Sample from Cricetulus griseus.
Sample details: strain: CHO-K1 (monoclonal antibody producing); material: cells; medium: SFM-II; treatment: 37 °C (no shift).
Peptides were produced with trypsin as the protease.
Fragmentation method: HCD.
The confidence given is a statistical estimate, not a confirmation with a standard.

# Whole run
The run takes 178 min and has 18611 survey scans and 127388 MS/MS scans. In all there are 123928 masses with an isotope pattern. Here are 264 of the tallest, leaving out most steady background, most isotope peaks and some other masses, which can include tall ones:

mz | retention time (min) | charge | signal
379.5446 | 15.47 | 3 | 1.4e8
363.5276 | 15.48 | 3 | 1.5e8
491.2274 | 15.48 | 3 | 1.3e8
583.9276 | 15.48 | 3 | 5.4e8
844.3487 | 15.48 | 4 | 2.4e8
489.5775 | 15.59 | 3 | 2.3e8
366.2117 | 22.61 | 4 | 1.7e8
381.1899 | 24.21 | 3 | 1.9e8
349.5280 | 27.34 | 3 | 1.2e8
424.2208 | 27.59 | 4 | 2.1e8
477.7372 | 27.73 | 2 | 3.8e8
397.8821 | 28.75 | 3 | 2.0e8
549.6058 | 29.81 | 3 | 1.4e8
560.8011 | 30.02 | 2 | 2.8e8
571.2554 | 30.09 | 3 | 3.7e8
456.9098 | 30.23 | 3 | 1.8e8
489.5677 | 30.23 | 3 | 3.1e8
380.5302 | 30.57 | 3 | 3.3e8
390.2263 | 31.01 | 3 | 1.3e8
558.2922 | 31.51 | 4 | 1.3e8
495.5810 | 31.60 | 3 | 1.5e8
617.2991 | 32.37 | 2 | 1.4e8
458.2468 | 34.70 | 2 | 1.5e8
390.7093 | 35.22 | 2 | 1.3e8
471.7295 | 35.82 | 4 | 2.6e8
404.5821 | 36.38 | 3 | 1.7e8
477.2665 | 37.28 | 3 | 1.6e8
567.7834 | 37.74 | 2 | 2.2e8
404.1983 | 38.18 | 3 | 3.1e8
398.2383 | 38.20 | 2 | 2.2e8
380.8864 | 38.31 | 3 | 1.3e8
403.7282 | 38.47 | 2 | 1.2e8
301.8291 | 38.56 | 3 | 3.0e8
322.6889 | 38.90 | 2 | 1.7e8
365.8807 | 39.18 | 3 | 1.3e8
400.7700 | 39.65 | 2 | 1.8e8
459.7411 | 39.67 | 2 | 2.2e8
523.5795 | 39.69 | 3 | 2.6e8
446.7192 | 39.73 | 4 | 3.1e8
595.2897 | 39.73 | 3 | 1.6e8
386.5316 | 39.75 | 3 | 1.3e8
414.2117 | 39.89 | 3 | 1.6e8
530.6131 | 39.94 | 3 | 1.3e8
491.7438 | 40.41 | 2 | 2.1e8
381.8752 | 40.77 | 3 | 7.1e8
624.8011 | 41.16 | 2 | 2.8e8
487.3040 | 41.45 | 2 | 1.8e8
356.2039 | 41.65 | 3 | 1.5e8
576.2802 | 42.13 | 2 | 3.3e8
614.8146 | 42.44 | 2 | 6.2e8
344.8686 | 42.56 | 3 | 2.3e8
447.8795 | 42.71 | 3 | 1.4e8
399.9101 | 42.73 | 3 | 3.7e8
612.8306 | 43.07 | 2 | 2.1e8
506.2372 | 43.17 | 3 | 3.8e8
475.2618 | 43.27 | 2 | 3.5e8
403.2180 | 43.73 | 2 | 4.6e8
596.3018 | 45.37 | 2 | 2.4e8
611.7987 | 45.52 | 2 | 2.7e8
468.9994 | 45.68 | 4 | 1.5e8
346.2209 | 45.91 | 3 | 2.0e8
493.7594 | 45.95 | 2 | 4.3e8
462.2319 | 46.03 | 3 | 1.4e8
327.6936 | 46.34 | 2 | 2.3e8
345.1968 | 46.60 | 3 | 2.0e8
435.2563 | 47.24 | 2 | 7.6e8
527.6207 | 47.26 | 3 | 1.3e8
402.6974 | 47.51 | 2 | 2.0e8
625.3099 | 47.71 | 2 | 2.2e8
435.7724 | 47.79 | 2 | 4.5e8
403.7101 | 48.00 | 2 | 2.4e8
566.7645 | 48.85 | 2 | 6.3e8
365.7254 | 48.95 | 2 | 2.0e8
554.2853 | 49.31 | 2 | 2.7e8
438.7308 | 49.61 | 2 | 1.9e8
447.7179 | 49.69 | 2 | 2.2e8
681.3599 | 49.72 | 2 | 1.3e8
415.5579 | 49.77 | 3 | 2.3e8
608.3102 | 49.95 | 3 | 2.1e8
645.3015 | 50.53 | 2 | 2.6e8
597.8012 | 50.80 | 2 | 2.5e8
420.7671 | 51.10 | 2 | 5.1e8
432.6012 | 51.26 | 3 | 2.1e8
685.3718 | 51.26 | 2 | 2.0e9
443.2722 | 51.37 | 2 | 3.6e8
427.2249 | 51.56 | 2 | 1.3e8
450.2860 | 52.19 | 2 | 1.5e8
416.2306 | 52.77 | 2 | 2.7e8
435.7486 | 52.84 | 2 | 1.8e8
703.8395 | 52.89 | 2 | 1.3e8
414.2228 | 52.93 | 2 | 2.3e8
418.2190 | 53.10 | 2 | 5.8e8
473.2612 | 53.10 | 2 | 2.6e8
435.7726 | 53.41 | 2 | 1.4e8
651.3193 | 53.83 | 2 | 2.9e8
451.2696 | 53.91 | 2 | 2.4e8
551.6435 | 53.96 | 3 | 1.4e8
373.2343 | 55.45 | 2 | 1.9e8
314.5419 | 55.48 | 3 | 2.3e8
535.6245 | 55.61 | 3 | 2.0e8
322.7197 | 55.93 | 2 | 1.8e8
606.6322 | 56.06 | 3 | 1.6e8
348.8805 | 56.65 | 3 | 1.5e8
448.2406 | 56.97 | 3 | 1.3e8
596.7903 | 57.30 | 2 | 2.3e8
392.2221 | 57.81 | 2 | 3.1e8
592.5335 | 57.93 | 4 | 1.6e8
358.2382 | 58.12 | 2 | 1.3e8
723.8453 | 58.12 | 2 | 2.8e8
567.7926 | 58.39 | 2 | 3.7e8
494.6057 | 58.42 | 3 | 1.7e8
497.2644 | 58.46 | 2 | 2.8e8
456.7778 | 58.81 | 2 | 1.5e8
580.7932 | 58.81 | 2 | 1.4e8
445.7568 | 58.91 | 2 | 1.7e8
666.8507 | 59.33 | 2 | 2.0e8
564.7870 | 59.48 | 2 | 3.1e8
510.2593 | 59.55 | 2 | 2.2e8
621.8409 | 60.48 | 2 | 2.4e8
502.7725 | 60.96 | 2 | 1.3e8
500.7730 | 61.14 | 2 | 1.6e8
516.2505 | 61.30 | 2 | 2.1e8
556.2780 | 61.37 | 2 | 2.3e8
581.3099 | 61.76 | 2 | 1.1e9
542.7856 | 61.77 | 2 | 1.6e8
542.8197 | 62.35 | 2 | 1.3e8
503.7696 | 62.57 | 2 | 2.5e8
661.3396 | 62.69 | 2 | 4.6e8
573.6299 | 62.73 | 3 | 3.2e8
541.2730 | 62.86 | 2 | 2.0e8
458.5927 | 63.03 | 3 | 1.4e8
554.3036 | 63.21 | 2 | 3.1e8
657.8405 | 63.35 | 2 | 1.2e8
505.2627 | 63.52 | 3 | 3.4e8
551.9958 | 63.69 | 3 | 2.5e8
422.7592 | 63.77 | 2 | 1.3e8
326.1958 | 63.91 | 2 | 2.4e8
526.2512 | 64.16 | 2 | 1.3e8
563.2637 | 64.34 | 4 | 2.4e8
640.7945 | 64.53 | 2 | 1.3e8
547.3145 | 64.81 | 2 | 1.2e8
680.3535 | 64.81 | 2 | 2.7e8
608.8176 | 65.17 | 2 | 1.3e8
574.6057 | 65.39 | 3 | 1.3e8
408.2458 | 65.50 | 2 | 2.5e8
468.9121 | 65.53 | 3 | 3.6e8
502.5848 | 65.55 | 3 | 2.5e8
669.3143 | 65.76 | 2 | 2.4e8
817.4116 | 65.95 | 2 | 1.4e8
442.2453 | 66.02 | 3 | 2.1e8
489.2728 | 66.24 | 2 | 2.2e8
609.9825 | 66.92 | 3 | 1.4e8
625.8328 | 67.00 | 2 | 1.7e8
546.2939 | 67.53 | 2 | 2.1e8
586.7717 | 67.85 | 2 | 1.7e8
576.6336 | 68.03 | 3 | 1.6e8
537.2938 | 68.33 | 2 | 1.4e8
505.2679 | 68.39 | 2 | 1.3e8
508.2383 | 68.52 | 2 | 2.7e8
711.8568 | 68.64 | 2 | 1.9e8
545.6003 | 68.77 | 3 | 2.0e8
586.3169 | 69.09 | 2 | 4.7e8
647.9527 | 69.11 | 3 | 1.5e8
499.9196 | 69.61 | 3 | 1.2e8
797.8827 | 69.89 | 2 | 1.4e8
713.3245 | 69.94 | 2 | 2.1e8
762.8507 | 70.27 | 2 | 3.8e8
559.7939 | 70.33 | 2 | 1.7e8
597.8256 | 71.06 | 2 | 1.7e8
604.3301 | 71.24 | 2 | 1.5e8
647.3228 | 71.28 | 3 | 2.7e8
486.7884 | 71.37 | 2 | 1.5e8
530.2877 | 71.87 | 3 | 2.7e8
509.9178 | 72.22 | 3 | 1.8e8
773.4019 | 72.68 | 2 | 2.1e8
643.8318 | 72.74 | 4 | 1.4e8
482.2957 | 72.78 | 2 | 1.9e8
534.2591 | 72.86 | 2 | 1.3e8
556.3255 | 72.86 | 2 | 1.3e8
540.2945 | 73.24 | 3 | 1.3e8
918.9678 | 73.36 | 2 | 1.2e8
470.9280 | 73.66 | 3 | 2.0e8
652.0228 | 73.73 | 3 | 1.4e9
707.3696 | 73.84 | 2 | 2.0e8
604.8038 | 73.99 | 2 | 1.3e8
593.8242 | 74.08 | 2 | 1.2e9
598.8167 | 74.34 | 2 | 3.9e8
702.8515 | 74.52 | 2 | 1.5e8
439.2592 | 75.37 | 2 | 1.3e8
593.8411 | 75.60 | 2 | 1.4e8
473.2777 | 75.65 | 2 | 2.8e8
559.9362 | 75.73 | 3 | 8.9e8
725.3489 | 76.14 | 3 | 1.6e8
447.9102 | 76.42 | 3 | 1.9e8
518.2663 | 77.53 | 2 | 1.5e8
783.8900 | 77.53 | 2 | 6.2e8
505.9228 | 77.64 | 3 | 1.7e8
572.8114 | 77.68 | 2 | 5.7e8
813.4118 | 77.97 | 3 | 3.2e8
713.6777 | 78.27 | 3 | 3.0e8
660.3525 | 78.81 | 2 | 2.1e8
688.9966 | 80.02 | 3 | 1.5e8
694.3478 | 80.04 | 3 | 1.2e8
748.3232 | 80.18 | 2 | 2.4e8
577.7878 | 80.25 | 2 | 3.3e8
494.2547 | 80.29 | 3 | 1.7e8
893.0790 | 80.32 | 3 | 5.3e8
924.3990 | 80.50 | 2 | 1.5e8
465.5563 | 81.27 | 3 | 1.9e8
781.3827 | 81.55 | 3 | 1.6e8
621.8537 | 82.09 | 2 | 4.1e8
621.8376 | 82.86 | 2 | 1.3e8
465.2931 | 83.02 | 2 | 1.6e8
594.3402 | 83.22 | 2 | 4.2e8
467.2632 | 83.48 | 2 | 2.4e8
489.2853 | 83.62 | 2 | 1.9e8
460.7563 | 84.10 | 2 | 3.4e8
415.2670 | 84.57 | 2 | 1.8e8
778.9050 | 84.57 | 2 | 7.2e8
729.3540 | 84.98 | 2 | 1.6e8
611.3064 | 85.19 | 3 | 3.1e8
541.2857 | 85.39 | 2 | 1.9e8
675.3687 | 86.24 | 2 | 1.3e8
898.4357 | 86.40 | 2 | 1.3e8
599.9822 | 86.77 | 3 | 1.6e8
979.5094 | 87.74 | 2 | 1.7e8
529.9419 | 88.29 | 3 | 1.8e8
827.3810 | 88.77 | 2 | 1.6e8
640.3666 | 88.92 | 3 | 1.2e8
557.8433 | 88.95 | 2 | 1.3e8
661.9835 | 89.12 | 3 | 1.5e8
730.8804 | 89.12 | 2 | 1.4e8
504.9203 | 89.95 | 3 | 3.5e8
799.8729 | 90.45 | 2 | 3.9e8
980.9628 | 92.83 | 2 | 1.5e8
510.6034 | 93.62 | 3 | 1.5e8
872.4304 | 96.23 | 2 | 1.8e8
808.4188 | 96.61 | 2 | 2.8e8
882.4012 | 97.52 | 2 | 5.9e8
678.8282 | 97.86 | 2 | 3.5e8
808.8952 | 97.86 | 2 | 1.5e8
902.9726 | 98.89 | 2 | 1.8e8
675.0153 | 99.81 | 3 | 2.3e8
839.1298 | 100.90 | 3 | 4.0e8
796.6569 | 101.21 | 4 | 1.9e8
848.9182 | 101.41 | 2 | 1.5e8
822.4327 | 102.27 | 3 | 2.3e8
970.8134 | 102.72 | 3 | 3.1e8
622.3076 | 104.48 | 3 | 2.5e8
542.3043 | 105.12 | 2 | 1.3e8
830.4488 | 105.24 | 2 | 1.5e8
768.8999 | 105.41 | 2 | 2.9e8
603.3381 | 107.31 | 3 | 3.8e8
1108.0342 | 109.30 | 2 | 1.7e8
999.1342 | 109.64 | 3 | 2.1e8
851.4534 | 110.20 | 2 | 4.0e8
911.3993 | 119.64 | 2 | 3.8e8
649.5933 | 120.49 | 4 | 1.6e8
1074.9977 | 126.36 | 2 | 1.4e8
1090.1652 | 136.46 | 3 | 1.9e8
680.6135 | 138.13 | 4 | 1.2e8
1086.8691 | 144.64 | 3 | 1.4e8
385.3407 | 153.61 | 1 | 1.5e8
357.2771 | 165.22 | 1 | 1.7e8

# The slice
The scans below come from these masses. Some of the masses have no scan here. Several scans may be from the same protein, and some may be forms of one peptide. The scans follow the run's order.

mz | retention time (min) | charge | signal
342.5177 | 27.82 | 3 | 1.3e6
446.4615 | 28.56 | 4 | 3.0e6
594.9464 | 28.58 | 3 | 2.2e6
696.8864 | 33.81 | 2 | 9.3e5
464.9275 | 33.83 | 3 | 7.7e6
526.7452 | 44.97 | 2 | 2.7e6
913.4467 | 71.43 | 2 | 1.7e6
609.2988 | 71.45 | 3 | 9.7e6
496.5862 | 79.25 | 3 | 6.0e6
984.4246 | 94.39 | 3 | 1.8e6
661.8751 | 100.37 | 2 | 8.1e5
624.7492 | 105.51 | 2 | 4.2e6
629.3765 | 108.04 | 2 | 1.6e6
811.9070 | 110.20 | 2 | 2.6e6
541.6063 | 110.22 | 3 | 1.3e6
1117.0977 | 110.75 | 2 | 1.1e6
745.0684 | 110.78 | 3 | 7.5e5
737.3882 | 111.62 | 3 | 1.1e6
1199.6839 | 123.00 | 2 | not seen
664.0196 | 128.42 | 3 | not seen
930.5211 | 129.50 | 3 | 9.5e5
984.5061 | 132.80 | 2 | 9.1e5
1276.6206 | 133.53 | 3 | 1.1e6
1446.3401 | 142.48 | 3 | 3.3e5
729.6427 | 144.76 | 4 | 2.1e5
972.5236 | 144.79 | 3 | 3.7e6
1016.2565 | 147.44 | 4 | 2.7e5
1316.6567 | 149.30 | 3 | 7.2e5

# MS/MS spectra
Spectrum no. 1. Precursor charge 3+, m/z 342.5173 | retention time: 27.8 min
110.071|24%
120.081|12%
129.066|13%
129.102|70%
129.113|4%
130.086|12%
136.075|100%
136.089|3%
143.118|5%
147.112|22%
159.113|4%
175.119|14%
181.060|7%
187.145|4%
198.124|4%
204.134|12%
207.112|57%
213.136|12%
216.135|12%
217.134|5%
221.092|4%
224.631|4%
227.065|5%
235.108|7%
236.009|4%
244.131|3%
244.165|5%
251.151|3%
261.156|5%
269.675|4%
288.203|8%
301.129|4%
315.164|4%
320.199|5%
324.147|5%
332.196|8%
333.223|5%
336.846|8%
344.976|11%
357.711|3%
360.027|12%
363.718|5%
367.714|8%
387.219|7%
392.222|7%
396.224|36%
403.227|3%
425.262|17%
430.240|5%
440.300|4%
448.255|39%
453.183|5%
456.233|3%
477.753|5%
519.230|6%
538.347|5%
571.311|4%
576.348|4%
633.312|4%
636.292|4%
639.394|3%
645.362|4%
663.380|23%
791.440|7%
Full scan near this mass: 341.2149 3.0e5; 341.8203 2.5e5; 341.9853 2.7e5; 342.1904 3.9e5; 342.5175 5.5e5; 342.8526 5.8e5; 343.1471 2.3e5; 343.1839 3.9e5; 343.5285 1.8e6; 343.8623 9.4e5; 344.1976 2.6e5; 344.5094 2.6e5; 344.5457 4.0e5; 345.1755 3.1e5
Proposed peptide: AYGASKPFGK
Certainty: 99%
Close rivals: none found
Labelled peaks: 120.081 (F immonium), 129.066 (internal-GA), 129.102 (y1-H2O), 130.086 (y1-NH3), 136.075 (Y immonium), 147.112 (y1), 198.124 (internal-SK-H2O), 204.134 (y2), 207.112 (a2), 216.135 (internal-SK), 221.092 (internal-YG), 224.631 (y4(2+)), 235.108 (b2), 332.196 (y6(2+)), 336.846 (p-NH3(3+)), 367.714 (y7(2+)), 387.219 (y8-H2O(2+)), 396.224 (y8(2+)), 448.255 (y4), 477.753 (y9(2+)), 576.348 (y5), 645.362 (y6-H2O), 663.380 (y6), 791.440 (y8)

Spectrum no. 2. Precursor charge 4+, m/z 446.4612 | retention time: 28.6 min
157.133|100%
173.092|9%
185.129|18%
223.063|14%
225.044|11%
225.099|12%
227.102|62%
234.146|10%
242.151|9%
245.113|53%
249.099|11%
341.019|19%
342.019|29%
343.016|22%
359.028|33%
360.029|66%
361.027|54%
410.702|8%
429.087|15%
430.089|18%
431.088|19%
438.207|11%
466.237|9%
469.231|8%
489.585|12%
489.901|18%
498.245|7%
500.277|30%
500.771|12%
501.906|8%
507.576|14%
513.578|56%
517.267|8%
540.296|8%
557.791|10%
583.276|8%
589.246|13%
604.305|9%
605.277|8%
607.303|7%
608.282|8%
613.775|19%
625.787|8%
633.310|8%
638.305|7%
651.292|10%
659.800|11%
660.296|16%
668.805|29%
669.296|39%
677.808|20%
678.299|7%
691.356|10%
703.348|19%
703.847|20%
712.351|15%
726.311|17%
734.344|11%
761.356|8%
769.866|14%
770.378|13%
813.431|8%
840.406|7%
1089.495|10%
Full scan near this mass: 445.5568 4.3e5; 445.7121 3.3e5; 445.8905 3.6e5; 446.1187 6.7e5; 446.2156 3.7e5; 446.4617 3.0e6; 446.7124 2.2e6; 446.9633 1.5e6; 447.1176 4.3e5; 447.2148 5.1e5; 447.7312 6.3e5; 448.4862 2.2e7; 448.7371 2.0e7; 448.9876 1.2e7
Proposed peptide: ALQHSYLHKEESDPE
Certainty: 90%
Close rivals: none found
Labelled peaks: 157.133 (a2), 185.129 (b2), 227.102 (y2-H2O), 245.113 (y2), 513.578 (b13(3+)), 703.348 (b12-H2O(2+)), 703.847 (b12-H2O(2+) 13C), 712.351 (b12(2+)), 761.356 (b13-NH3(2+)), 769.866 (b13(2+)), 813.431 (b7)

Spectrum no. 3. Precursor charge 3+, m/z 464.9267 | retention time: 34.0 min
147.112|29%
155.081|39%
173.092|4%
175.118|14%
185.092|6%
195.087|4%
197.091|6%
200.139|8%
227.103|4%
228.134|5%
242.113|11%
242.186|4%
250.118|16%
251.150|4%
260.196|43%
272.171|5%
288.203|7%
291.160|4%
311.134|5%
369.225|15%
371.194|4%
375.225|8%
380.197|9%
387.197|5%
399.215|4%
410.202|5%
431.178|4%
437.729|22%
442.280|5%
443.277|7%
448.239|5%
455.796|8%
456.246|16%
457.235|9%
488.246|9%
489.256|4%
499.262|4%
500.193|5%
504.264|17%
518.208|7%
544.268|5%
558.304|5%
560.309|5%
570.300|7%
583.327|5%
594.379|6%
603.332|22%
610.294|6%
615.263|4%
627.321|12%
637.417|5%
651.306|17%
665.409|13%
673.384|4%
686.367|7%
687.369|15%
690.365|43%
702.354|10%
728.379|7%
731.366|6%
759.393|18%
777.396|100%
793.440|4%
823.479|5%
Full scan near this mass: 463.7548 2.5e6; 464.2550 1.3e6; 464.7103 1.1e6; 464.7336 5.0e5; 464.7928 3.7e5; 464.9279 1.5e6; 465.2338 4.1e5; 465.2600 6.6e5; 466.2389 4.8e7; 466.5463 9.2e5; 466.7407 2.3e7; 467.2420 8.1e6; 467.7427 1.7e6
Proposed peptide: NIRPIATGNSPPR
Certainty: 99%
Close rivals: none found
Labelled peaks: 175.118 (y1), 200.139 (a2), 228.134 (b2), 272.171 (y2), 369.225 (y3), 448.239 (y9-NH3(2+)), 504.264 (b10-NH3(2+)), 570.300 (y5), 583.327 (y11(2+)), 594.379 (b5), 610.294 (y6-NH3), 627.321 (y6), 637.417 (a6), 665.409 (b6), 823.479 (b8)

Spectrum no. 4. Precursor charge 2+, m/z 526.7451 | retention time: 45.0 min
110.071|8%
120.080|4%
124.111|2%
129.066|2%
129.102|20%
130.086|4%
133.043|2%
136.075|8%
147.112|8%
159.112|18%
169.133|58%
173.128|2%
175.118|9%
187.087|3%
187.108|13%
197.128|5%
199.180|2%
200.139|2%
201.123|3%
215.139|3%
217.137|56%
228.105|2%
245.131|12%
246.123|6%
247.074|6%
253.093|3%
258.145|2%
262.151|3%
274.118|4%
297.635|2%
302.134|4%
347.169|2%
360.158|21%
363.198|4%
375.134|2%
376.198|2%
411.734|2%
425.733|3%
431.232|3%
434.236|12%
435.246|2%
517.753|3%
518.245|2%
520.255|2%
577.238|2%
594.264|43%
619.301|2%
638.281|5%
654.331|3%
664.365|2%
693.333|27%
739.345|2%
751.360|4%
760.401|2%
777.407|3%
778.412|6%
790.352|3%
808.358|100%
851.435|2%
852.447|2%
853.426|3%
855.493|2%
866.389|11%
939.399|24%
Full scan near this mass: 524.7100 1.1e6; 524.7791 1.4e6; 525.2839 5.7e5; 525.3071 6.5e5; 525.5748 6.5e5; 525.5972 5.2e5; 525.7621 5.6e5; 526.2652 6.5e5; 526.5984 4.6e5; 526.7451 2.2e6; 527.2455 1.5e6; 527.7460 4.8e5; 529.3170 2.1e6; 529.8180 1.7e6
Proposed peptide: LMDVC[Carbamidomethyl]ATSR
Certainty: 99%
Close rivals: none found
Labelled peaks: 133.043 (C(cam) immonium), 175.118 (y1), 217.137 (a2), 245.131 (b2), 247.074 (internal-MD), 262.151 (y2), 297.635 (y5(2+)), 347.169 (y6(2+)), 360.158 (b3), 363.198 (y3), 375.134 (internal-DVC[Carbamidomethyl]), 434.236 (y4), 577.238 (y5-NH3), 594.264 (y5), 693.333 (y6), 790.352 (y7-H2O), 808.358 (y7), 939.399 (y8)

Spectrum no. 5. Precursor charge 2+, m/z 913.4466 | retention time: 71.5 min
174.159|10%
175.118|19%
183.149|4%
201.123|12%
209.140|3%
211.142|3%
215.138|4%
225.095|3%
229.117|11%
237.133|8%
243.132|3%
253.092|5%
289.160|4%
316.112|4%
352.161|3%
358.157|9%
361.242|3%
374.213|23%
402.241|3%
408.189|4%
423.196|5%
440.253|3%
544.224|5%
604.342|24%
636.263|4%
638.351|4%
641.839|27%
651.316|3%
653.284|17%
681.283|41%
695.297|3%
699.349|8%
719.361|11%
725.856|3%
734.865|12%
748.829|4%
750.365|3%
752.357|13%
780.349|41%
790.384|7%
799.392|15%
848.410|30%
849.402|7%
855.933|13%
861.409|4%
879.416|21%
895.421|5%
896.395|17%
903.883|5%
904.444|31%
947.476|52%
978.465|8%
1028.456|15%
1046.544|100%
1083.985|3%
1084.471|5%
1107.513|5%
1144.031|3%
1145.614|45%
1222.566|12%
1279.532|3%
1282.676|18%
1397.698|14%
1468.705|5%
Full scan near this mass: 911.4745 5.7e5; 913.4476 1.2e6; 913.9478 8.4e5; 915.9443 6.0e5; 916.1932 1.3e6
Proposed peptide: DLEADHVVVEDTTLNR
Certainty: 99%
Close rivals: none found
Labelled peaks: 175.118 (y1), 201.123 (a2), 209.140 (internal-HV-CO), 215.138 (internal-TL), 229.117 (b2), 237.133 (internal-HV), 243.132 (internal-LE), 253.092 (internal-DH), 289.160 (y2), 316.112 (internal-EAD), 352.161 (internal-DHV), 358.157 (b3), 402.241 (y3), 423.196 (internal-ADHV), 544.224 (b5), 604.342 (y5), 641.839 (y11(2+)), 653.284 (a6), 681.283 (b6), 699.349 (y12(2+)), 719.361 (y6), 725.856 (y13-H2O(2+)), 734.865 (y13(2+)), 752.357 (a7), 780.349 (b7), 790.384 (y14-H2O(2+)), 799.392 (y14(2+)), 848.410 (y7), 855.933 (y15(2+)), 861.409 (b8-H2O), 879.416 (b8), 904.444 (p-H2O(2+)), 947.476 (y8), 1046.544 (y9), 1145.614 (y10), 1222.566 (b11), 1282.676 (y11), 1397.698 (y12)

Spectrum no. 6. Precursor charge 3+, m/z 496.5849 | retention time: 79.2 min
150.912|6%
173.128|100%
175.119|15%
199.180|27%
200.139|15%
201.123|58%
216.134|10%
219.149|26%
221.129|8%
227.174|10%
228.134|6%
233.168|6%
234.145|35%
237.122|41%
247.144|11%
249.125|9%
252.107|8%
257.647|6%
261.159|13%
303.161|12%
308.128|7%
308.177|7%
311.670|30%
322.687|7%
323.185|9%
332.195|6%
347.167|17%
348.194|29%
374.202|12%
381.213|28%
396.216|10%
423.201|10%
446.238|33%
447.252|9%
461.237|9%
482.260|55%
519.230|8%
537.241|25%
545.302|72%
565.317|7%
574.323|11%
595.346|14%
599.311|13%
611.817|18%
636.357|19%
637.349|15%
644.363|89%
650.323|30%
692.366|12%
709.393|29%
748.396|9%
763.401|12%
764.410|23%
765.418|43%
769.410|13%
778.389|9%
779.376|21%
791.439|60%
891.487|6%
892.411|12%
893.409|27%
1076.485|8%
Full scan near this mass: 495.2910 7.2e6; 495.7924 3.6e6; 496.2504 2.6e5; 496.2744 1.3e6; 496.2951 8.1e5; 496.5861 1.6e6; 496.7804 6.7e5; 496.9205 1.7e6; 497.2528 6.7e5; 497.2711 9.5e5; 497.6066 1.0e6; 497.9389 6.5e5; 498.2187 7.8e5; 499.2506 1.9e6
Proposed peptide: N[Deamidated]GIHNLENITFSK
Certainty: 95%
Close rivals: none found
Labelled peaks: 216.134 (y2-H2O), 234.145 (y2), 381.213 (y3), 423.201 (b4), 482.260 (y4), 519.230 (b5-H2O), 537.241 (b5), 595.346 (y5), 650.323 (b6), 692.366 (y6-NH3), 709.393 (y6), 779.376 (b7), 893.409 (b8)

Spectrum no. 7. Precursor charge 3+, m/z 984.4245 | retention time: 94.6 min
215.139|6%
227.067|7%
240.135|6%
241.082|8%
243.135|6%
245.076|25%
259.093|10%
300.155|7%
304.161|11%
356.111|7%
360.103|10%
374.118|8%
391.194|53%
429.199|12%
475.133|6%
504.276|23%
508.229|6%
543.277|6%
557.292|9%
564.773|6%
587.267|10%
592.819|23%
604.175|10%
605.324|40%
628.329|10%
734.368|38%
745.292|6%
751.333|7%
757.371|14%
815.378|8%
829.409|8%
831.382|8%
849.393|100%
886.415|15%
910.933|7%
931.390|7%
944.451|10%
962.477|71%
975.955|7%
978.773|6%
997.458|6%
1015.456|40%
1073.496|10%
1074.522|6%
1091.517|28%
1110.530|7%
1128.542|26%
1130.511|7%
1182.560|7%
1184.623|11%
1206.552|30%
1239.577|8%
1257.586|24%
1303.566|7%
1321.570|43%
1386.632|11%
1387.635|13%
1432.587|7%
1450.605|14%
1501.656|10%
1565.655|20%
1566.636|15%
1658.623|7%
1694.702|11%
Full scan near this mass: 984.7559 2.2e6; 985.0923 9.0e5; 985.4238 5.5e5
Proposed peptide: AEVEKAEEELEEDEDDELDETLSER
Certainty: 99%
Close rivals: none found
Labelled peaks: 215.139 (internal-TL), 227.067 (internal-ED-H2O), 241.082 (internal-EE-H2O), 243.135 (internal-EL), 245.076 (internal-ED), 259.093 (internal-EE), 300.155 (b3), 304.161 (y2), 356.111 (internal-EED-H2O), 360.103 (internal-DED), 374.118 (internal-EED), 391.194 (y3), 429.199 (b4), 475.133 (internal-DEDD), 504.276 (y4), 508.229 (b9(2+)), 557.292 (b5), 564.773 (b10(2+)), 605.324 (y5), 628.329 (b6), 734.368 (y6), 751.333 (b13(2+)), 757.371 (b7), 831.382 (y7-H2O), 849.393 (y7), 886.415 (b8), 962.477 (y8), 1015.456 (b9), 1091.517 (y9), 1110.530 (b10-H2O), 1128.542 (b10), 1206.552 (y10), 1239.577 (b11-H2O), 1257.586 (b11), 1303.566 (y11-H2O), 1321.570 (y11), 1386.632 (b12), 1387.635 (b12 13C), 1450.605 (y12), 1501.656 (b13), 1565.655 (y13), 1694.702 (y14)

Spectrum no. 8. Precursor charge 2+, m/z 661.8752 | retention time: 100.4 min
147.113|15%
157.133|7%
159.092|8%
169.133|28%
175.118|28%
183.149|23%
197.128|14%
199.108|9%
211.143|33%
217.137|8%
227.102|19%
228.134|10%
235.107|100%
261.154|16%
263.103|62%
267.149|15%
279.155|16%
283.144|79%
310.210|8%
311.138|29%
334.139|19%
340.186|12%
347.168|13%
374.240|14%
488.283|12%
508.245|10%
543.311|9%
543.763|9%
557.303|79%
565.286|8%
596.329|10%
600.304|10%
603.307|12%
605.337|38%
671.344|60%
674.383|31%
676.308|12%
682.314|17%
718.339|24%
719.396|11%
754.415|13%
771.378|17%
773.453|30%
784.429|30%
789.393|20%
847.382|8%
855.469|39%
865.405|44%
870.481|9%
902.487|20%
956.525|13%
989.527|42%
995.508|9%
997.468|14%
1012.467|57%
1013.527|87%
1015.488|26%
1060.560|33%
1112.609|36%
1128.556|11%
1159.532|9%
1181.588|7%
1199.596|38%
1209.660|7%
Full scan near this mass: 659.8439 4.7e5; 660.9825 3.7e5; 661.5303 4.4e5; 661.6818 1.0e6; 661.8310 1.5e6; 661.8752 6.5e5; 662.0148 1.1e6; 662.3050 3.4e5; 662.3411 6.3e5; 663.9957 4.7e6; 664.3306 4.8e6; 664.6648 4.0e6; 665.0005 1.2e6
Proposed peptide: LPVGTTATLFFR
Certainty: 99%
Close rivals: none found
Labelled peaks: 175.118 (y1), 183.149 (a2), 211.143 (b2), 310.210 (b3), 596.329 (y11-H2O(2+)), 605.337 (y11(2+)), 754.415 (y6), 855.469 (y7), 956.525 (y8), 1013.527 (y9), 1112.609 (y10), 1209.660 (y11)
Probable co-eluting peptide: EDFQRIPELAINPLGDR/3 at m/z 661.68, with 347.168 (y3), 557.303 (y5), 671.344 (y6), 784.429 (y7), 1015.488 (b8), 1199.596 (b10)

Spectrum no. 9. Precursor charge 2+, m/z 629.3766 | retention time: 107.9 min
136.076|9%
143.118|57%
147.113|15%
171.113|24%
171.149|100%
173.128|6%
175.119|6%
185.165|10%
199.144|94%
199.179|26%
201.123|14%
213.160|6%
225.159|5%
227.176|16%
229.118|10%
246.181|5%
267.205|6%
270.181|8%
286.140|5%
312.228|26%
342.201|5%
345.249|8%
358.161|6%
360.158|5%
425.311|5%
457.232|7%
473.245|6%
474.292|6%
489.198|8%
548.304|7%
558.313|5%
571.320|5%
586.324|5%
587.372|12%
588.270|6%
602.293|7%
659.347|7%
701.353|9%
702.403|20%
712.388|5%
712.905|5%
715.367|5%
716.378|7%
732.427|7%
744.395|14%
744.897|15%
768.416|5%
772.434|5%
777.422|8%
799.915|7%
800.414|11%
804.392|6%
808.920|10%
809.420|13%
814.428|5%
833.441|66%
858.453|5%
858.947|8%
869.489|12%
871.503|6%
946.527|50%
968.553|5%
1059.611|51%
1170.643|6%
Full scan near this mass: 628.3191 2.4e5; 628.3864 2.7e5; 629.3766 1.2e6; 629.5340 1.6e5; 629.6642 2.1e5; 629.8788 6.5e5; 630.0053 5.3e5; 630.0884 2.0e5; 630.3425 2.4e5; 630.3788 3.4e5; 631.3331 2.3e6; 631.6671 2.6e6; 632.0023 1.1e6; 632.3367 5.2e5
Proposed peptide: VVILMDLEVVK
Certainty: 99%
Close rivals: none found
Labelled peaks: 147.113 (y1), 171.149 (a2), 185.165 (internal-VI-CO), 199.144 (b2), 199.179 (internal-IL-CO), 201.123 (internal-DL-CO), 213.160 (internal-VI), 227.176 (internal-IL), 229.118 (internal-DL), 246.181 (y2), 312.228 (b3), 342.201 (internal-LEV), 345.249 (y3), 358.161 (internal-DLE), 360.158 (internal-LMD), 425.311 (b4), 457.232 (internal-DLEV), 473.245 (internal-ILMD), 474.292 (y4), 489.198 (internal-MDLE), 587.372 (y5), 702.403 (y6), 833.441 (y7), 946.527 (y8), 1059.611 (y9)

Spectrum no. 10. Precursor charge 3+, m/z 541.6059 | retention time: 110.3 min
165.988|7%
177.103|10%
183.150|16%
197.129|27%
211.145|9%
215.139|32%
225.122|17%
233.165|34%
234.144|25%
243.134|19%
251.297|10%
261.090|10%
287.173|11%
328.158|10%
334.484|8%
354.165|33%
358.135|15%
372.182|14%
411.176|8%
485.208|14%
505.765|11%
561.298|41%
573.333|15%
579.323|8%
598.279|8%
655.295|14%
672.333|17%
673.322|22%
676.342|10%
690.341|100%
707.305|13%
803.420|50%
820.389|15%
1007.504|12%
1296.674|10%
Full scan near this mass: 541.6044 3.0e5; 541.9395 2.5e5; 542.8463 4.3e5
Proposed peptide: ELEMIGFIENNVSK
Certainty: 99%
Close rivals: none found
Labelled peaks: 215.139 (a2), 225.122 (b2-H2O), 234.144 (y2), 243.134 (b2), 261.090 (internal-EM), 354.165 (b3-H2O), 358.135 (internal-ENN), 485.208 (b4-H2O), 561.298 (y5), 672.333 (y6-H2O), 673.322 (b6), 690.341 (y6), 803.420 (y7), 820.389 (b7)

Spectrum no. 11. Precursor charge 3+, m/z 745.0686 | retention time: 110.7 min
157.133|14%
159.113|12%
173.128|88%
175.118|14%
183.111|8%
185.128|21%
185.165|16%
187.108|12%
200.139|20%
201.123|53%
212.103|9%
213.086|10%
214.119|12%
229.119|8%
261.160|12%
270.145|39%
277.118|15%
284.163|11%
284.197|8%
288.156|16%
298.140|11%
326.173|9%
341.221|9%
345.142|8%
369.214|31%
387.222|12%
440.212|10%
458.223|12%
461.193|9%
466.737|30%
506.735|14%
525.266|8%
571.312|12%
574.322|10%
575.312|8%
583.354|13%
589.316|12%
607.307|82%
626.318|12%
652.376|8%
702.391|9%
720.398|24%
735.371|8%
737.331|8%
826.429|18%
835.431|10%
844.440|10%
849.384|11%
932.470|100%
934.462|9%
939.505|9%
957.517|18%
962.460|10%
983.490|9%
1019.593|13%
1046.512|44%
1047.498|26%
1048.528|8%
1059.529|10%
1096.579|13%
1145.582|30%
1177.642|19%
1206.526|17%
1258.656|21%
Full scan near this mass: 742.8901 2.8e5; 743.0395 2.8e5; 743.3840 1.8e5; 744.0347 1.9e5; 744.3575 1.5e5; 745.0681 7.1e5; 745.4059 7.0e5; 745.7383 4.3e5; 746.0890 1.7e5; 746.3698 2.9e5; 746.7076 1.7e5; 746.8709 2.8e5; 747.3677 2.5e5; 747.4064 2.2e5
Proposed peptide: SLSVLSSSTIIVNPDIPEAYK
Certainty: 99%
Close rivals: none found
Labelled peaks: 159.113 (internal-SV-CO), 173.128 (a2), 183.111 (b2-H2O), 187.108 (internal-SV), 201.123 (b2), 212.103 (internal-NP), 213.086 (internal-PD), 214.119 (internal-VN), 229.119 (internal-DI), 270.145 (b3-H2O), 288.156 (b3), 298.140 (internal-PEA), 326.173 (internal-PDI), 369.214 (b4-H2O), 387.222 (b4), 440.212 (internal-NPDI), 458.223 (y8-NH3(2+)), 466.737 (y8(2+)), 607.307 (y5), 702.391 (y6-H2O), 720.398 (y6), 835.431 (y7), 844.440 (b9-H2O), 932.470 (y8), 957.517 (b10-H2O), 1046.512 (y9), 1145.582 (y10), 1258.656 (y11)

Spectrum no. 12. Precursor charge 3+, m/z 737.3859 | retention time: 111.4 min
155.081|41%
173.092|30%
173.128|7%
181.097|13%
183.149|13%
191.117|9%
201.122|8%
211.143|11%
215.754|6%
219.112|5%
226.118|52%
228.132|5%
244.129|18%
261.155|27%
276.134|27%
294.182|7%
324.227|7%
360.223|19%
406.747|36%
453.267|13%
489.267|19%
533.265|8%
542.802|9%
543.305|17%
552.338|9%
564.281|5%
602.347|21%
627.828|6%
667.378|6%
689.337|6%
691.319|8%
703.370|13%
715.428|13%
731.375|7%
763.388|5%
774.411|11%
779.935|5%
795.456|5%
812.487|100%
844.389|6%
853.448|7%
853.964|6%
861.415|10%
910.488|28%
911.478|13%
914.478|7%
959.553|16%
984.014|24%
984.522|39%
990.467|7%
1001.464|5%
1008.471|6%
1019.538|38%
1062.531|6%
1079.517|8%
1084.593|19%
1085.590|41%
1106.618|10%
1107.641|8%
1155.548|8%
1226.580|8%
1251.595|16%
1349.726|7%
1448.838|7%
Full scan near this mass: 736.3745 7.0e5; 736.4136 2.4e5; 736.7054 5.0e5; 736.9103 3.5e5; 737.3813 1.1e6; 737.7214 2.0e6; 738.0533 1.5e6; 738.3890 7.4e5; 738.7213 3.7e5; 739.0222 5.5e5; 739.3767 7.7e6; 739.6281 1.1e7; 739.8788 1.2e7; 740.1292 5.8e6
Proposed peptide: ATAFNEQVDKFFPLIEVNK
Certainty: 99%
Close rivals: none found
Labelled peaks: 155.081 (b2-H2O), 173.092 (b2), 183.149 (internal-PL-CO), 191.117 (internal-AF-CO), 211.143 (internal-PL), 219.112 (internal-AF), 226.118 (b3-H2O), 228.132 (internal-QV), 244.129 (b3), 261.155 (y2), 324.227 (internal-PLI), 360.223 (y3), 406.747 (y7(2+)), 453.267 (internal-PLIE), 489.267 (y4), 552.338 (internal-PLIEV), 602.347 (y5), 691.319 (b12-NH3(2+)), 715.428 (y6), 731.375 (p-H2O(3+)), 779.935 (y13-H2O(2+)), 795.456 (y7-NH3), 812.487 (y7), 844.389 (b8-NH3), 853.448 (y14(2+)), 861.415 (b8), 910.488 (y15(2+)), 959.553 (y8), 984.014 (y16(2+)), 984.522 (y16(2+) 13C), 1019.538 (y17(2+)), 1106.618 (y9), 1251.595 (b11), 1349.726 (y11), 1448.838 (y12)

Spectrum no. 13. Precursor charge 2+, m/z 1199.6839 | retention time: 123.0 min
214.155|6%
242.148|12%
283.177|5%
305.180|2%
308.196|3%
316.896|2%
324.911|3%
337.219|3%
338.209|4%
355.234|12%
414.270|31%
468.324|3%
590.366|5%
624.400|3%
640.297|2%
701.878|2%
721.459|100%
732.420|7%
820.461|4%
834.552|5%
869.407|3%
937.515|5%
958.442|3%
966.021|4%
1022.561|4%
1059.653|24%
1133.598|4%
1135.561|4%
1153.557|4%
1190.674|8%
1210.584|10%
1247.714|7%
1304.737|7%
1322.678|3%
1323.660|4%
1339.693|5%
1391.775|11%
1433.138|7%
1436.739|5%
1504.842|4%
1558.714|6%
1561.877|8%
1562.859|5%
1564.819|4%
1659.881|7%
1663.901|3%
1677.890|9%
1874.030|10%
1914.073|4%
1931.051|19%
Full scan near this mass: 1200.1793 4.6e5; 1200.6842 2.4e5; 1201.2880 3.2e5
Proposed peptide: QILLGPNTGLSGGMPGALPPLPGKI
Certainty: 90%
Close rivals: none found
Labelled peaks: 214.155 (a2), 242.148 (b2), 283.177 (internal-PGK), 308.196 (internal-LPP), 337.219 (b3-H2O), 338.209 (b3-NH3), 355.234 (b3), 414.270 (y4), 468.324 (b4), 590.366 (internal-PPLPGK), 624.400 (y6), 721.459 (y7), 820.461 (b8-NH3), 834.552 (y8), 937.515 (y20(2+)), 966.021 (y21(2+)), 1022.561 (y22(2+)), 1059.653 (y11), 1190.674 (y12), 1247.714 (y13), 1304.737 (y14), 1322.678 (b14-NH3), 1339.693 (b14), 1391.775 (y15), 1436.739 (b15), 1504.842 (y16), 1561.877 (y17), 1564.819 (b17), 1659.881 (b18-H2O), 1677.890 (b18), 1874.030 (y20), 1931.051 (y21)

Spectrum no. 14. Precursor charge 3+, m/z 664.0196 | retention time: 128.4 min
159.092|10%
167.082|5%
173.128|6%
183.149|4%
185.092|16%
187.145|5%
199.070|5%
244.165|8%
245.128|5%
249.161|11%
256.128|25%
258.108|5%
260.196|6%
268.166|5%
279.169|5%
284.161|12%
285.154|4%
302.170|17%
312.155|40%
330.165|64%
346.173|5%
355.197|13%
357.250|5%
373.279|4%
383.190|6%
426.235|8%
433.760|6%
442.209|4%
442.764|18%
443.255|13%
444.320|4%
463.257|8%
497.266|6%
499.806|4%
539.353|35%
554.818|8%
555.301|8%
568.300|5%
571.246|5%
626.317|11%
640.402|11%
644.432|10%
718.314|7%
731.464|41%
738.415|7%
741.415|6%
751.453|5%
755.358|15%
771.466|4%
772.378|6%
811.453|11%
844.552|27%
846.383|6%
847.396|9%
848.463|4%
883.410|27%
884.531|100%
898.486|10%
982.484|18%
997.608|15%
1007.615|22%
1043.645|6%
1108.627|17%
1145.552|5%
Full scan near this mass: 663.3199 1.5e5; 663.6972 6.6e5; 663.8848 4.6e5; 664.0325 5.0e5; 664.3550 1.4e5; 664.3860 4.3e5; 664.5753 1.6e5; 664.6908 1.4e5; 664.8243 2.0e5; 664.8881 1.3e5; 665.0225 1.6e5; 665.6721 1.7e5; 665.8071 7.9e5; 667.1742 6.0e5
Proposed peptide: [Acetyl]-AAAVAAAGAGEPLSPDELLPK
Certainty: 99%
Close rivals: none found
Labelled peaks: 167.082 (b2-H2O), 185.092 (b2), 244.165 (y2), 256.128 (b3), 355.197 (b4), 357.250 (y3), 426.235 (b5), 497.266 (b6), 554.818 (y10(2+)), 568.300 (b7), 811.453 (y7), 898.486 (y8), 1108.627 (y10)

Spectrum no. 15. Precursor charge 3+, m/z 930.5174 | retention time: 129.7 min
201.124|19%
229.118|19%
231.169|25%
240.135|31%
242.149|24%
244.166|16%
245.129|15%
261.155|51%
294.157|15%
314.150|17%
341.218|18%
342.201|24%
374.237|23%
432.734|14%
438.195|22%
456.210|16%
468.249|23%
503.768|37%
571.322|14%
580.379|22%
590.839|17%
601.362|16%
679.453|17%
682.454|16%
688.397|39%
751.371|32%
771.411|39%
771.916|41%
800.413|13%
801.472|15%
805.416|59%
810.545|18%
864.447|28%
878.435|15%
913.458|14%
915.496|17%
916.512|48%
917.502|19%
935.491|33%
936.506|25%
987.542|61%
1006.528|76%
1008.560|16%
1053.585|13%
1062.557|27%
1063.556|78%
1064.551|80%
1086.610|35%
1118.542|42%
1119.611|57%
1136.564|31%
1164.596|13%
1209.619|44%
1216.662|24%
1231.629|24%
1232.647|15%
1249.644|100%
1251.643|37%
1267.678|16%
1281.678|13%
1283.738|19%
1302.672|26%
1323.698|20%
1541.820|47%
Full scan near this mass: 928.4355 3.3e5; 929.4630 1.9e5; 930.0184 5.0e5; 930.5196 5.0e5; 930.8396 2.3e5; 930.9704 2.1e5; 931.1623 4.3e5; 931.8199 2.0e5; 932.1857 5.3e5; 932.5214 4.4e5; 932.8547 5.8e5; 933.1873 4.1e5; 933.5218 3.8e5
Proposed peptide: VGHLSEGAIAAIMQQGDTSIKPILQVI
Certainty: 90%
Close rivals: none found
Labelled peaks: 231.169 (y2), 242.149 (internal-GAI), 294.157 (b3), 341.218 (y3-H2O), 342.201 (y3-NH3), 432.734 (b9(2+)), 468.249 (b10(2+)), 503.768 (b11(2+)), 682.454 (y6), 751.371 (b8), 810.545 (y7), 864.447 (b9), 935.491 (b10), 1006.528 (b11), 1119.611 (b12), 1232.647 (b13-H2O)

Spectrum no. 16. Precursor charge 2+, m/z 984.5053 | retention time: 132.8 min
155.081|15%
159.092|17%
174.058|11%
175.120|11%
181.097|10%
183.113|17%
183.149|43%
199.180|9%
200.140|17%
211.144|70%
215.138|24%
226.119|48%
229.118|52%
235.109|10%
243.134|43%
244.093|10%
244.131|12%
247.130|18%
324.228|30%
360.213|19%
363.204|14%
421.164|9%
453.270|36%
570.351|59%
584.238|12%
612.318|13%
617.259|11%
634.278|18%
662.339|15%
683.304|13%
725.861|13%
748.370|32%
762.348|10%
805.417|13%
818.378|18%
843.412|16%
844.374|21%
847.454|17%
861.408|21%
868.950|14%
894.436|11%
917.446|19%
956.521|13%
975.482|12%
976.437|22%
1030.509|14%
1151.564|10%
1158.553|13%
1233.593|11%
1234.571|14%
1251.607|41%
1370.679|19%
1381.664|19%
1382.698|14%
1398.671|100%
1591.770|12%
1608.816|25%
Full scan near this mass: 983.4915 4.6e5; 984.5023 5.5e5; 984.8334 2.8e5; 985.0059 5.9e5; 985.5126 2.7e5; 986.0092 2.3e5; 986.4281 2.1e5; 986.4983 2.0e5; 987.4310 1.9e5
Compared with scan 12, the neutral mass is about 242.14 Da lighter. Shared peaks include scan 12's b3, b8 and b11. Moved by the same mass: scan 12's y4 to 247.130 (y2 here), y5 to 360.213 (y3 here), y7 to 570.351 (y5 here).
Proposed peptide: ATAFNEQVDKFFPLIEV
Certainty: 99%
Close rivals: none found
Labelled peaks: 155.081 (b2-H2O), 183.149 (internal-PL-CO), 211.144 (internal-PL), 215.138 (internal-IE-CO), 226.119 (b3-H2O), 229.118 (y2-H2O), 243.134 (internal-IE), 244.093 (internal-NE), 244.131 (b3), 247.130 (y2), 324.228 (internal-PLI), 360.213 (y3), 453.270 (internal-PLIE), 570.351 (y5), 617.259 (b6-NH3), 634.278 (b6), 748.370 (b13(2+)), 762.348 (b7), 843.412 (b8-H2O), 844.374 (b8-NH3), 861.408 (b8), 917.446 (b16-NH3(2+)), 976.437 (b9), 1233.593 (b11-H2O), 1234.571 (b11-NH3), 1251.607 (b11), 1370.679 (a12), 1381.664 (b12-NH3), 1398.671 (b12), 1591.770 (b14-NH3), 1608.816 (b14)

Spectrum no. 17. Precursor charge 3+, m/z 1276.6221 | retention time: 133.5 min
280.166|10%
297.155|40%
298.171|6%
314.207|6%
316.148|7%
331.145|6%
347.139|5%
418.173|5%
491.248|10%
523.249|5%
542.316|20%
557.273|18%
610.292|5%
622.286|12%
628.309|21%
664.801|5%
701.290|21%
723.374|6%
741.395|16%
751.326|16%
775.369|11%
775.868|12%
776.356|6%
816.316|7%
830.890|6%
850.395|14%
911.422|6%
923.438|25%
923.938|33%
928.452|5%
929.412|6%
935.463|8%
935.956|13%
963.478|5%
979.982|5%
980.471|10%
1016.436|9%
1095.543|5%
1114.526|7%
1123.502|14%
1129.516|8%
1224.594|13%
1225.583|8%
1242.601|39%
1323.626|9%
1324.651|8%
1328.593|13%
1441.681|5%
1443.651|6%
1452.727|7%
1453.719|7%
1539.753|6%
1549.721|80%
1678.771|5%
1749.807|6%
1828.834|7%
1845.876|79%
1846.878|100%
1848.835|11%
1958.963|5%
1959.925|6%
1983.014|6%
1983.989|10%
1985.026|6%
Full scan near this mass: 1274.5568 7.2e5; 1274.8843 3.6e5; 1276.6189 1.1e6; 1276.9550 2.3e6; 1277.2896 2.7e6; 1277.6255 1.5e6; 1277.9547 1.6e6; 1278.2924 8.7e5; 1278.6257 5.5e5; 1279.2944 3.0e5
Proposed peptide: IISLDPSDC[Carbamidomethyl]LQPLSMQALPAQPESLC[Carbamidomethyl]IVEMGGTEK
Certainty: 90%
Close rivals: none found
Labelled peaks: 297.155 (internal-PAQ), 314.207 (b3), 316.148 (internal-SLD), 331.145 (internal-MQA), 347.139 (internal-SMQ), 418.173 (internal-SMQA), 491.248 (y5), 523.249 (internal-PAQPE), 542.316 (b5), 557.273 (internal-PLSMQ), 610.292 (y11-NH3(2+)), 622.286 (y6), 628.309 (internal-PLSMQA), 701.290 (internal-PSDC[Carbamidomethyl]LQ), 751.326 (y7), 775.369 (y14(2+)), 775.868 (y14(2+) 13C), 830.890 (y15-NH3(2+)), 850.395 (y8), 923.438 (y17(2+)), 923.938 (y17(2+) 13C), 963.478 (y9), 979.982 (y18(2+)), 1123.502 (y10), 1224.594 (b11-H2O), 1225.583 (b11-NH3), 1242.601 (b11), 1323.626 (y12), 1452.727 (b13), 1453.719 (b13 13C), 1539.753 (b14), 1549.721 (y14), 1828.834 (y17-NH3), 1845.876 (y17), 1846.878 (y17 13C), 1958.963 (y18), 1983.014 (b18)

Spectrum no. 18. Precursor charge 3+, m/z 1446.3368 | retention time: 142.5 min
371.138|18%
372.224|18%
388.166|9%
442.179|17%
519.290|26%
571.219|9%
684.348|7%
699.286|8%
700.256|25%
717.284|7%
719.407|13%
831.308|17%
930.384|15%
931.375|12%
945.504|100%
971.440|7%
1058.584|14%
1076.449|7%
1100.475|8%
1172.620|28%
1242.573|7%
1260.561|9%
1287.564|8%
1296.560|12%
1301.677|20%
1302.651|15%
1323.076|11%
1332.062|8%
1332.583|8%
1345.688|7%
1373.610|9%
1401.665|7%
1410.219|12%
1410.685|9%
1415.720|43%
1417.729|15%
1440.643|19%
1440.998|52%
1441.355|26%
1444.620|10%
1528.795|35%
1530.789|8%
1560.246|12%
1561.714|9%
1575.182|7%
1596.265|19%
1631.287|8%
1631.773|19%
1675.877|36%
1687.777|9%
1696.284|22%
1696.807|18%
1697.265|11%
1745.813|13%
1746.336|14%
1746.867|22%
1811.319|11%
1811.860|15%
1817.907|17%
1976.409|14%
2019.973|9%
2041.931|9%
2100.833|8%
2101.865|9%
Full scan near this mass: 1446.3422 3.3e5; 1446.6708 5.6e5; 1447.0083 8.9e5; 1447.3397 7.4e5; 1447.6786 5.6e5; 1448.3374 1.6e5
Proposed peptide: QQMAEEMVEAAGEDERELAAEMAAAFLNENLPESIFGAPK
Certainty: 90%
Close rivals: none found
Labelled peaks: 371.138 (b3-NH3), 372.224 (y4), 388.166 (b3), 442.179 (b4-NH3), 519.290 (y5), 571.219 (b5-NH3), 699.286 (b6-H2O), 700.256 (b6-NH3), 717.284 (b6), 719.407 (y7), 831.308 (b7-NH3), 930.384 (b8-NH3), 945.504 (y9), 1058.584 (y10), 1076.449 (b9), 1172.620 (y11), 1260.561 (b23(2+)), 1287.564 (b24-NH3(2+)), 1301.677 (y12), 1323.076 (b25-NH3(2+)), 1415.720 (y13), 1440.643 (p-NH3(3+)), 1528.795 (y14), 1560.246 (y29(2+)), 1631.287 (y31(2+)), 1675.877 (y15), 1687.777 (b31-H2O(2+))

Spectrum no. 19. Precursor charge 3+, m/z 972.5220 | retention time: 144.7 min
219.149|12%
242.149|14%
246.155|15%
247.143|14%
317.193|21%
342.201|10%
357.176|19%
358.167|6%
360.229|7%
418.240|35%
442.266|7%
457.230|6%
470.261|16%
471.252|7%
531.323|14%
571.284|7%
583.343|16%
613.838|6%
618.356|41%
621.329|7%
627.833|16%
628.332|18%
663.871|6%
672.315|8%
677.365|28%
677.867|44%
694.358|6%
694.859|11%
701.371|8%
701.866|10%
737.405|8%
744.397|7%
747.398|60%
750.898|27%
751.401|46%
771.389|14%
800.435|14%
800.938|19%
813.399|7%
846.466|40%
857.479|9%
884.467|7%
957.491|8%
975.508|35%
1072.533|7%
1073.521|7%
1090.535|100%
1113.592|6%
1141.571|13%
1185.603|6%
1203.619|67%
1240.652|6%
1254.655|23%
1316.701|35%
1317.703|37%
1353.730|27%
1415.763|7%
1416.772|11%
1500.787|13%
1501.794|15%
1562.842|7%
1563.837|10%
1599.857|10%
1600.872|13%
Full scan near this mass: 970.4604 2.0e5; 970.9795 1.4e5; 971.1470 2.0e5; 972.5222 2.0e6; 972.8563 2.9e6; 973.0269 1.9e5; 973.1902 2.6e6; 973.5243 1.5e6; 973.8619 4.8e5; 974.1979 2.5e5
Proposed peptide: IQDLIDDKEALVFVLIDEVESLTAAR
Certainty: 99%
Close rivals: none found
Labelled peaks: 219.149 (internal-VF-CO), 242.149 (b2), 246.155 (y2), 247.143 (internal-VF), 317.193 (y3), 342.201 (internal-DLI), 357.176 (b3), 360.229 (internal-LVF), 418.240 (y4), 442.266 (a4), 457.230 (internal-DLID), 470.261 (b4), 471.252 (b8(2+)), 531.323 (y5), 571.284 (b10(2+)), 583.343 (b5), 618.356 (y6), 627.833 (b11(2+)), 628.332 (b11(2+) 13C), 677.365 (b12(2+)), 677.867 (b12(2+) 13C), 747.398 (y7), 750.898 (b13(2+)), 751.401 (b13(2+) 13C), 800.435 (b14(2+)), 800.938 (b14(2+) 13C), 813.399 (b7), 846.466 (y8), 957.491 (y9-H2O), 975.508 (y9), 1072.533 (y10-H2O), 1090.535 (y10), 1141.571 (b10), 1185.603 (y11-H2O), 1203.619 (y11), 1240.652 (b22-H2O(2+)), 1254.655 (b11), 1316.701 (y12), 1317.703 (y12 13C), 1353.730 (b12), 1415.763 (y13), 1416.772 (y13 13C), 1500.787 (b13), 1501.794 (b13 13C), 1562.842 (y14), 1563.837 (y14 13C), 1599.857 (b14), 1600.872 (b14 13C)

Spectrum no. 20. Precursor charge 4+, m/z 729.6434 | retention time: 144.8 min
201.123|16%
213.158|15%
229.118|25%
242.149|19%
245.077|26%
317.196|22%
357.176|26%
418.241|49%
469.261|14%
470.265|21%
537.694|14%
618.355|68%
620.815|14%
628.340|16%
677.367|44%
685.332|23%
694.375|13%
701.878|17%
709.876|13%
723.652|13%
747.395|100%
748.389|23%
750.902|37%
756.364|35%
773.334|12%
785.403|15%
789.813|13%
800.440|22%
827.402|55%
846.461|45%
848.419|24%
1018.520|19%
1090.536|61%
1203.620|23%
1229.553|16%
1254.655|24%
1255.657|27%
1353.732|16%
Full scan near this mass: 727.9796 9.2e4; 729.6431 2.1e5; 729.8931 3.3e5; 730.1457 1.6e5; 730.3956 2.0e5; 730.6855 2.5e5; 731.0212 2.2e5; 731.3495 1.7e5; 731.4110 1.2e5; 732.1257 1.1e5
The same neutral mass as scan 19, in a different charge state and at about the same time. Recurring here: that scan's b14(2+), y3, y4, y6, y7, y8, y10 and y11.
Proposed peptide: IQDLIDDKEALVFVLIDEVESLTAAR
Certainty: 99%
Close rivals: none found
Labelled peaks: 201.123 (internal-SL), 213.158 (internal-LV), 229.118 (internal-DL), 242.149 (b2), 245.077 (internal-DE), 317.196 (y3), 357.176 (b3), 418.241 (y4), 470.265 (b4), 618.355 (y6), 677.367 (b12(2+)), 747.395 (y7), 750.902 (b13(2+)), 800.440 (b14(2+)), 846.461 (y8), 1090.536 (y10), 1203.620 (y11), 1254.655 (b11), 1255.657 (b11 13C), 1353.732 (b12)

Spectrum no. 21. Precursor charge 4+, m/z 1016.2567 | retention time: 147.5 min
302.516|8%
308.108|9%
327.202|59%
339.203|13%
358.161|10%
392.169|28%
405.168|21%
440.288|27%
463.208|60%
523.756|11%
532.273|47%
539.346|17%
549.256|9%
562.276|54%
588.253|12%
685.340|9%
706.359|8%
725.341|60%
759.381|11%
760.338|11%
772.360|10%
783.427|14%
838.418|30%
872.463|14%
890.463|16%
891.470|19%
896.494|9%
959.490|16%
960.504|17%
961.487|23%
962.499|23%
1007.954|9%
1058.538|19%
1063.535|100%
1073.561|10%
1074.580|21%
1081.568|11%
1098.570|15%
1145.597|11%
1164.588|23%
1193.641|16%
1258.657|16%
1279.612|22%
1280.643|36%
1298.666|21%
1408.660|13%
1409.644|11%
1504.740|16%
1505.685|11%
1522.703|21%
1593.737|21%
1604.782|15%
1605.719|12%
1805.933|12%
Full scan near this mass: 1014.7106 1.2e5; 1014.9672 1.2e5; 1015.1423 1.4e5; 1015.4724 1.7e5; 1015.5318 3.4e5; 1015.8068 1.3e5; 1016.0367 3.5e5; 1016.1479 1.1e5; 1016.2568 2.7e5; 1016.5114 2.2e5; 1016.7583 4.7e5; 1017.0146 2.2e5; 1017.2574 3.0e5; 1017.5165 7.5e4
Proposed peptide: NLVLVDELDSLSPILFC[Carbamidomethyl]QIADLANEDTPQLYVAC[Carbamidomethyl]GR
Certainty: 99%
Close rivals: none found
Labelled peaks: 308.108 (internal-FC[Carbamidomethyl]), 327.202 (b3), 339.203 (internal-PQL), 358.161 (internal-DEL), 392.169 (y3), 440.288 (b4), 463.208 (y4), 523.756 (y9-NH3(2+)), 532.273 (y9(2+)), 562.276 (y5), 725.341 (y6), 759.381 (internal-PILFC[Carbamidomethyl]Q), 783.427 (b7), 838.418 (y7), 1063.535 (y9), 1098.570 (b10), 1164.588 (y10), 1193.641 (b11-H2O), 1279.612 (y11), 1298.666 (b12), 1408.660 (y12), 1505.685 (y13-NH3), 1522.703 (y13), 1593.737 (y14)

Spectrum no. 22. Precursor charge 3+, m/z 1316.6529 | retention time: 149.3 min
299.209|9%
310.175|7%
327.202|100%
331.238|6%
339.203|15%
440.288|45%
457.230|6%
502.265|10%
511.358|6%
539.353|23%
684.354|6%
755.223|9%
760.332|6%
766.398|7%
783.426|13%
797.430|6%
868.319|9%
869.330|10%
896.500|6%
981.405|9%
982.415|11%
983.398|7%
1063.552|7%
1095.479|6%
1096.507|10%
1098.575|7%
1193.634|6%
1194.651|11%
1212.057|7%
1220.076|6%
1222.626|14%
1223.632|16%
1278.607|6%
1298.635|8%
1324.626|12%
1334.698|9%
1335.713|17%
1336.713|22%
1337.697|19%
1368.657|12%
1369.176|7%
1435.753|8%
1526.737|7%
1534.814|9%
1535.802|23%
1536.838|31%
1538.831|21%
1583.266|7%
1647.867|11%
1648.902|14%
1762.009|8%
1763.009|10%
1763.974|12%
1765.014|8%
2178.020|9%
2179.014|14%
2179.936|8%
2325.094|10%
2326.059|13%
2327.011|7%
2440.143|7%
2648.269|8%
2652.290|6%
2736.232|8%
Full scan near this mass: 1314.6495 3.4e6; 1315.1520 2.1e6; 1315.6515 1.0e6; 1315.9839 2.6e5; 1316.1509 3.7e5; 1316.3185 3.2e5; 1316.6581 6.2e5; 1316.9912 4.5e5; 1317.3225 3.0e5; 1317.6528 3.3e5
Compared with scan 21, the neutral mass is about 114.06 Da lighter. Recurring here: scan 21's b3, b4, b7 and b10.
Proposed peptide: NLVLVDELDSLSPILFCQIADLANEDTPQLYVACGR
Certainty: 60%
Close rivals: none found
Labelled peaks: 299.209 (a3), 310.175 (b3-NH3), 327.202 (b3), 339.203 (internal-PQL), 440.288 (b4), 457.230 (internal-LVDE), 502.265 (internal-PQLY), 511.358 (a5), 539.353 (b5), 760.332 (y14-NH3(2+)), 766.398 (b7-NH3), 783.426 (b7), 896.500 (b8), 1098.575 (b10), 1193.634 (b11-H2O), 1212.057 (y22-NH3(2+)), 1369.176 (y25(2+)), 1526.737 (y28(2+)), 1583.266 (y29(2+)), 2440.143 (y22)

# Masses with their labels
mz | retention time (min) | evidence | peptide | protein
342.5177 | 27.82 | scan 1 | AYGASKPFGK | Rpa1
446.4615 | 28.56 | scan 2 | ALQHSYLHKEESDPE | Cdk4
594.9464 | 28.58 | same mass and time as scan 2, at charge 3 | ALQHSYLHKEESDPE | Cdk4
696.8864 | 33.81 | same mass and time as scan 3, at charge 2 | NIRPIATGNSPPR | Rpa1
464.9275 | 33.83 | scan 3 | NIRPIATGNSPPR | Rpa1
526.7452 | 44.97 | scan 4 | LMDVC[Carbamidomethyl]ATSR | Cdk4
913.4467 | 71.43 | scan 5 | DLEADHVVVEDTTLNR | Bola2b
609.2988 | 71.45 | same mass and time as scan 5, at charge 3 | DLEADHVVVEDTTLNR | Bola2b
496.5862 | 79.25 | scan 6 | N[Deamidated]GIHNLENITFSK | Psmb2
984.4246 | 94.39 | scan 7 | AEVEKAEEELEEDEDDELDETLSER | Tomm22
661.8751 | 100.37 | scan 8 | LPVGTTATLFFR | Tecr
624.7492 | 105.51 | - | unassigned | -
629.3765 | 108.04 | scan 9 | VVILMDLEVVK | Rpa1
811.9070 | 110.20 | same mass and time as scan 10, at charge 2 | ELEMIGFIENNVSK | Trip13
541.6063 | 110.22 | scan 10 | ELEMIGFIENNVSK | Trip13
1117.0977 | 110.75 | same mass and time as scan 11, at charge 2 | SLSVLSSSTIIVNPDIPEAYK | Rpa1
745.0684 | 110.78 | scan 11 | SLSVLSSSTIIVNPDIPEAYK | Rpa1
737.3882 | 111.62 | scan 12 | ATAFNEQVDKFFPLIEVNK | Rpa1
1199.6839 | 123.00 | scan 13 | QILLGPNTGLSGGMPGALPPLPGKI | Tomm22
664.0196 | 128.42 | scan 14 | [Acetyl]-AAAVAAAGAGEPLSPDELLPK | Tomm22
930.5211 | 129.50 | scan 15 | VGHLSEGAIAAIMQQGDTSIKPILQVI | Rpa1
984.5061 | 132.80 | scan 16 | ATAFNEQVDKFFPLIEV | Rpa1
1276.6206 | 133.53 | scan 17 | IISLDPSDC[Carbamidomethyl]LQPLSMQALPAQPESLC[Carbamidomethyl]IVEMGGTEK | Sf3b3
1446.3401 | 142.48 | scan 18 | QQMAEEMVEAAGEDERELAAEMAAAFLNENLPESIFGAPK | Sf3b3
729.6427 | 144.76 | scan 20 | IQDLIDDKEALVFVLIDEVESLTAAR | Trip13
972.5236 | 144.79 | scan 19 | IQDLIDDKEALVFVLIDEVESLTAAR | Trip13
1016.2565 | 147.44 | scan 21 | NLVLVDELDSLSPILFC[Carbamidomethyl]QIADLANEDTPQLYVAC[Carbamidomethyl]GR | Sf3b3
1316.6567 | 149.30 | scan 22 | NLVLVDELDSLSPILFCQIADLANEDTPQLYVACGR (uncertain) | Sf3b3, if the peptide is right

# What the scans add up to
- Scans 1, 3, 9, 11, 12, 15 and 16: 7 peptides of Replication protein A subunit (Rpa1, A0A8C2LNG9). These scans cover residues 2-41, 93-103, 163-172, 240-258 and 395-415 of its 619 residues.
- Scans 2 and 4: 2 peptides of Cyclin-dependent kinase 4 (Cdk4, A0A8C2M165). These scans cover residues 74-82 and 289-303 of its 303 residues.
- Scans 7, 13 and 14: 3 peptides of Mitochondrial import receptor subunit TOM22 homolog (Tomm22, A0A3L7I2K8). These scans cover residues 2-47 and 118-142 of its 142 residues.
- Scans 10, 19 and 20: 2 peptides of Pachytene checkpoint protein 2 homolog (Trip13, A0A8C2LH85). These scans cover residues 236-261 and 355-368 of its 432 residues.
- Scans 17, 18 and 21: 3 peptides of Splicing factor 3B subunit 3 (Sf3b3, G3HAF4). These scans cover residues 394-429, 616-650 and 817-856 of its 1217 residues. Scan 22 may belong here too.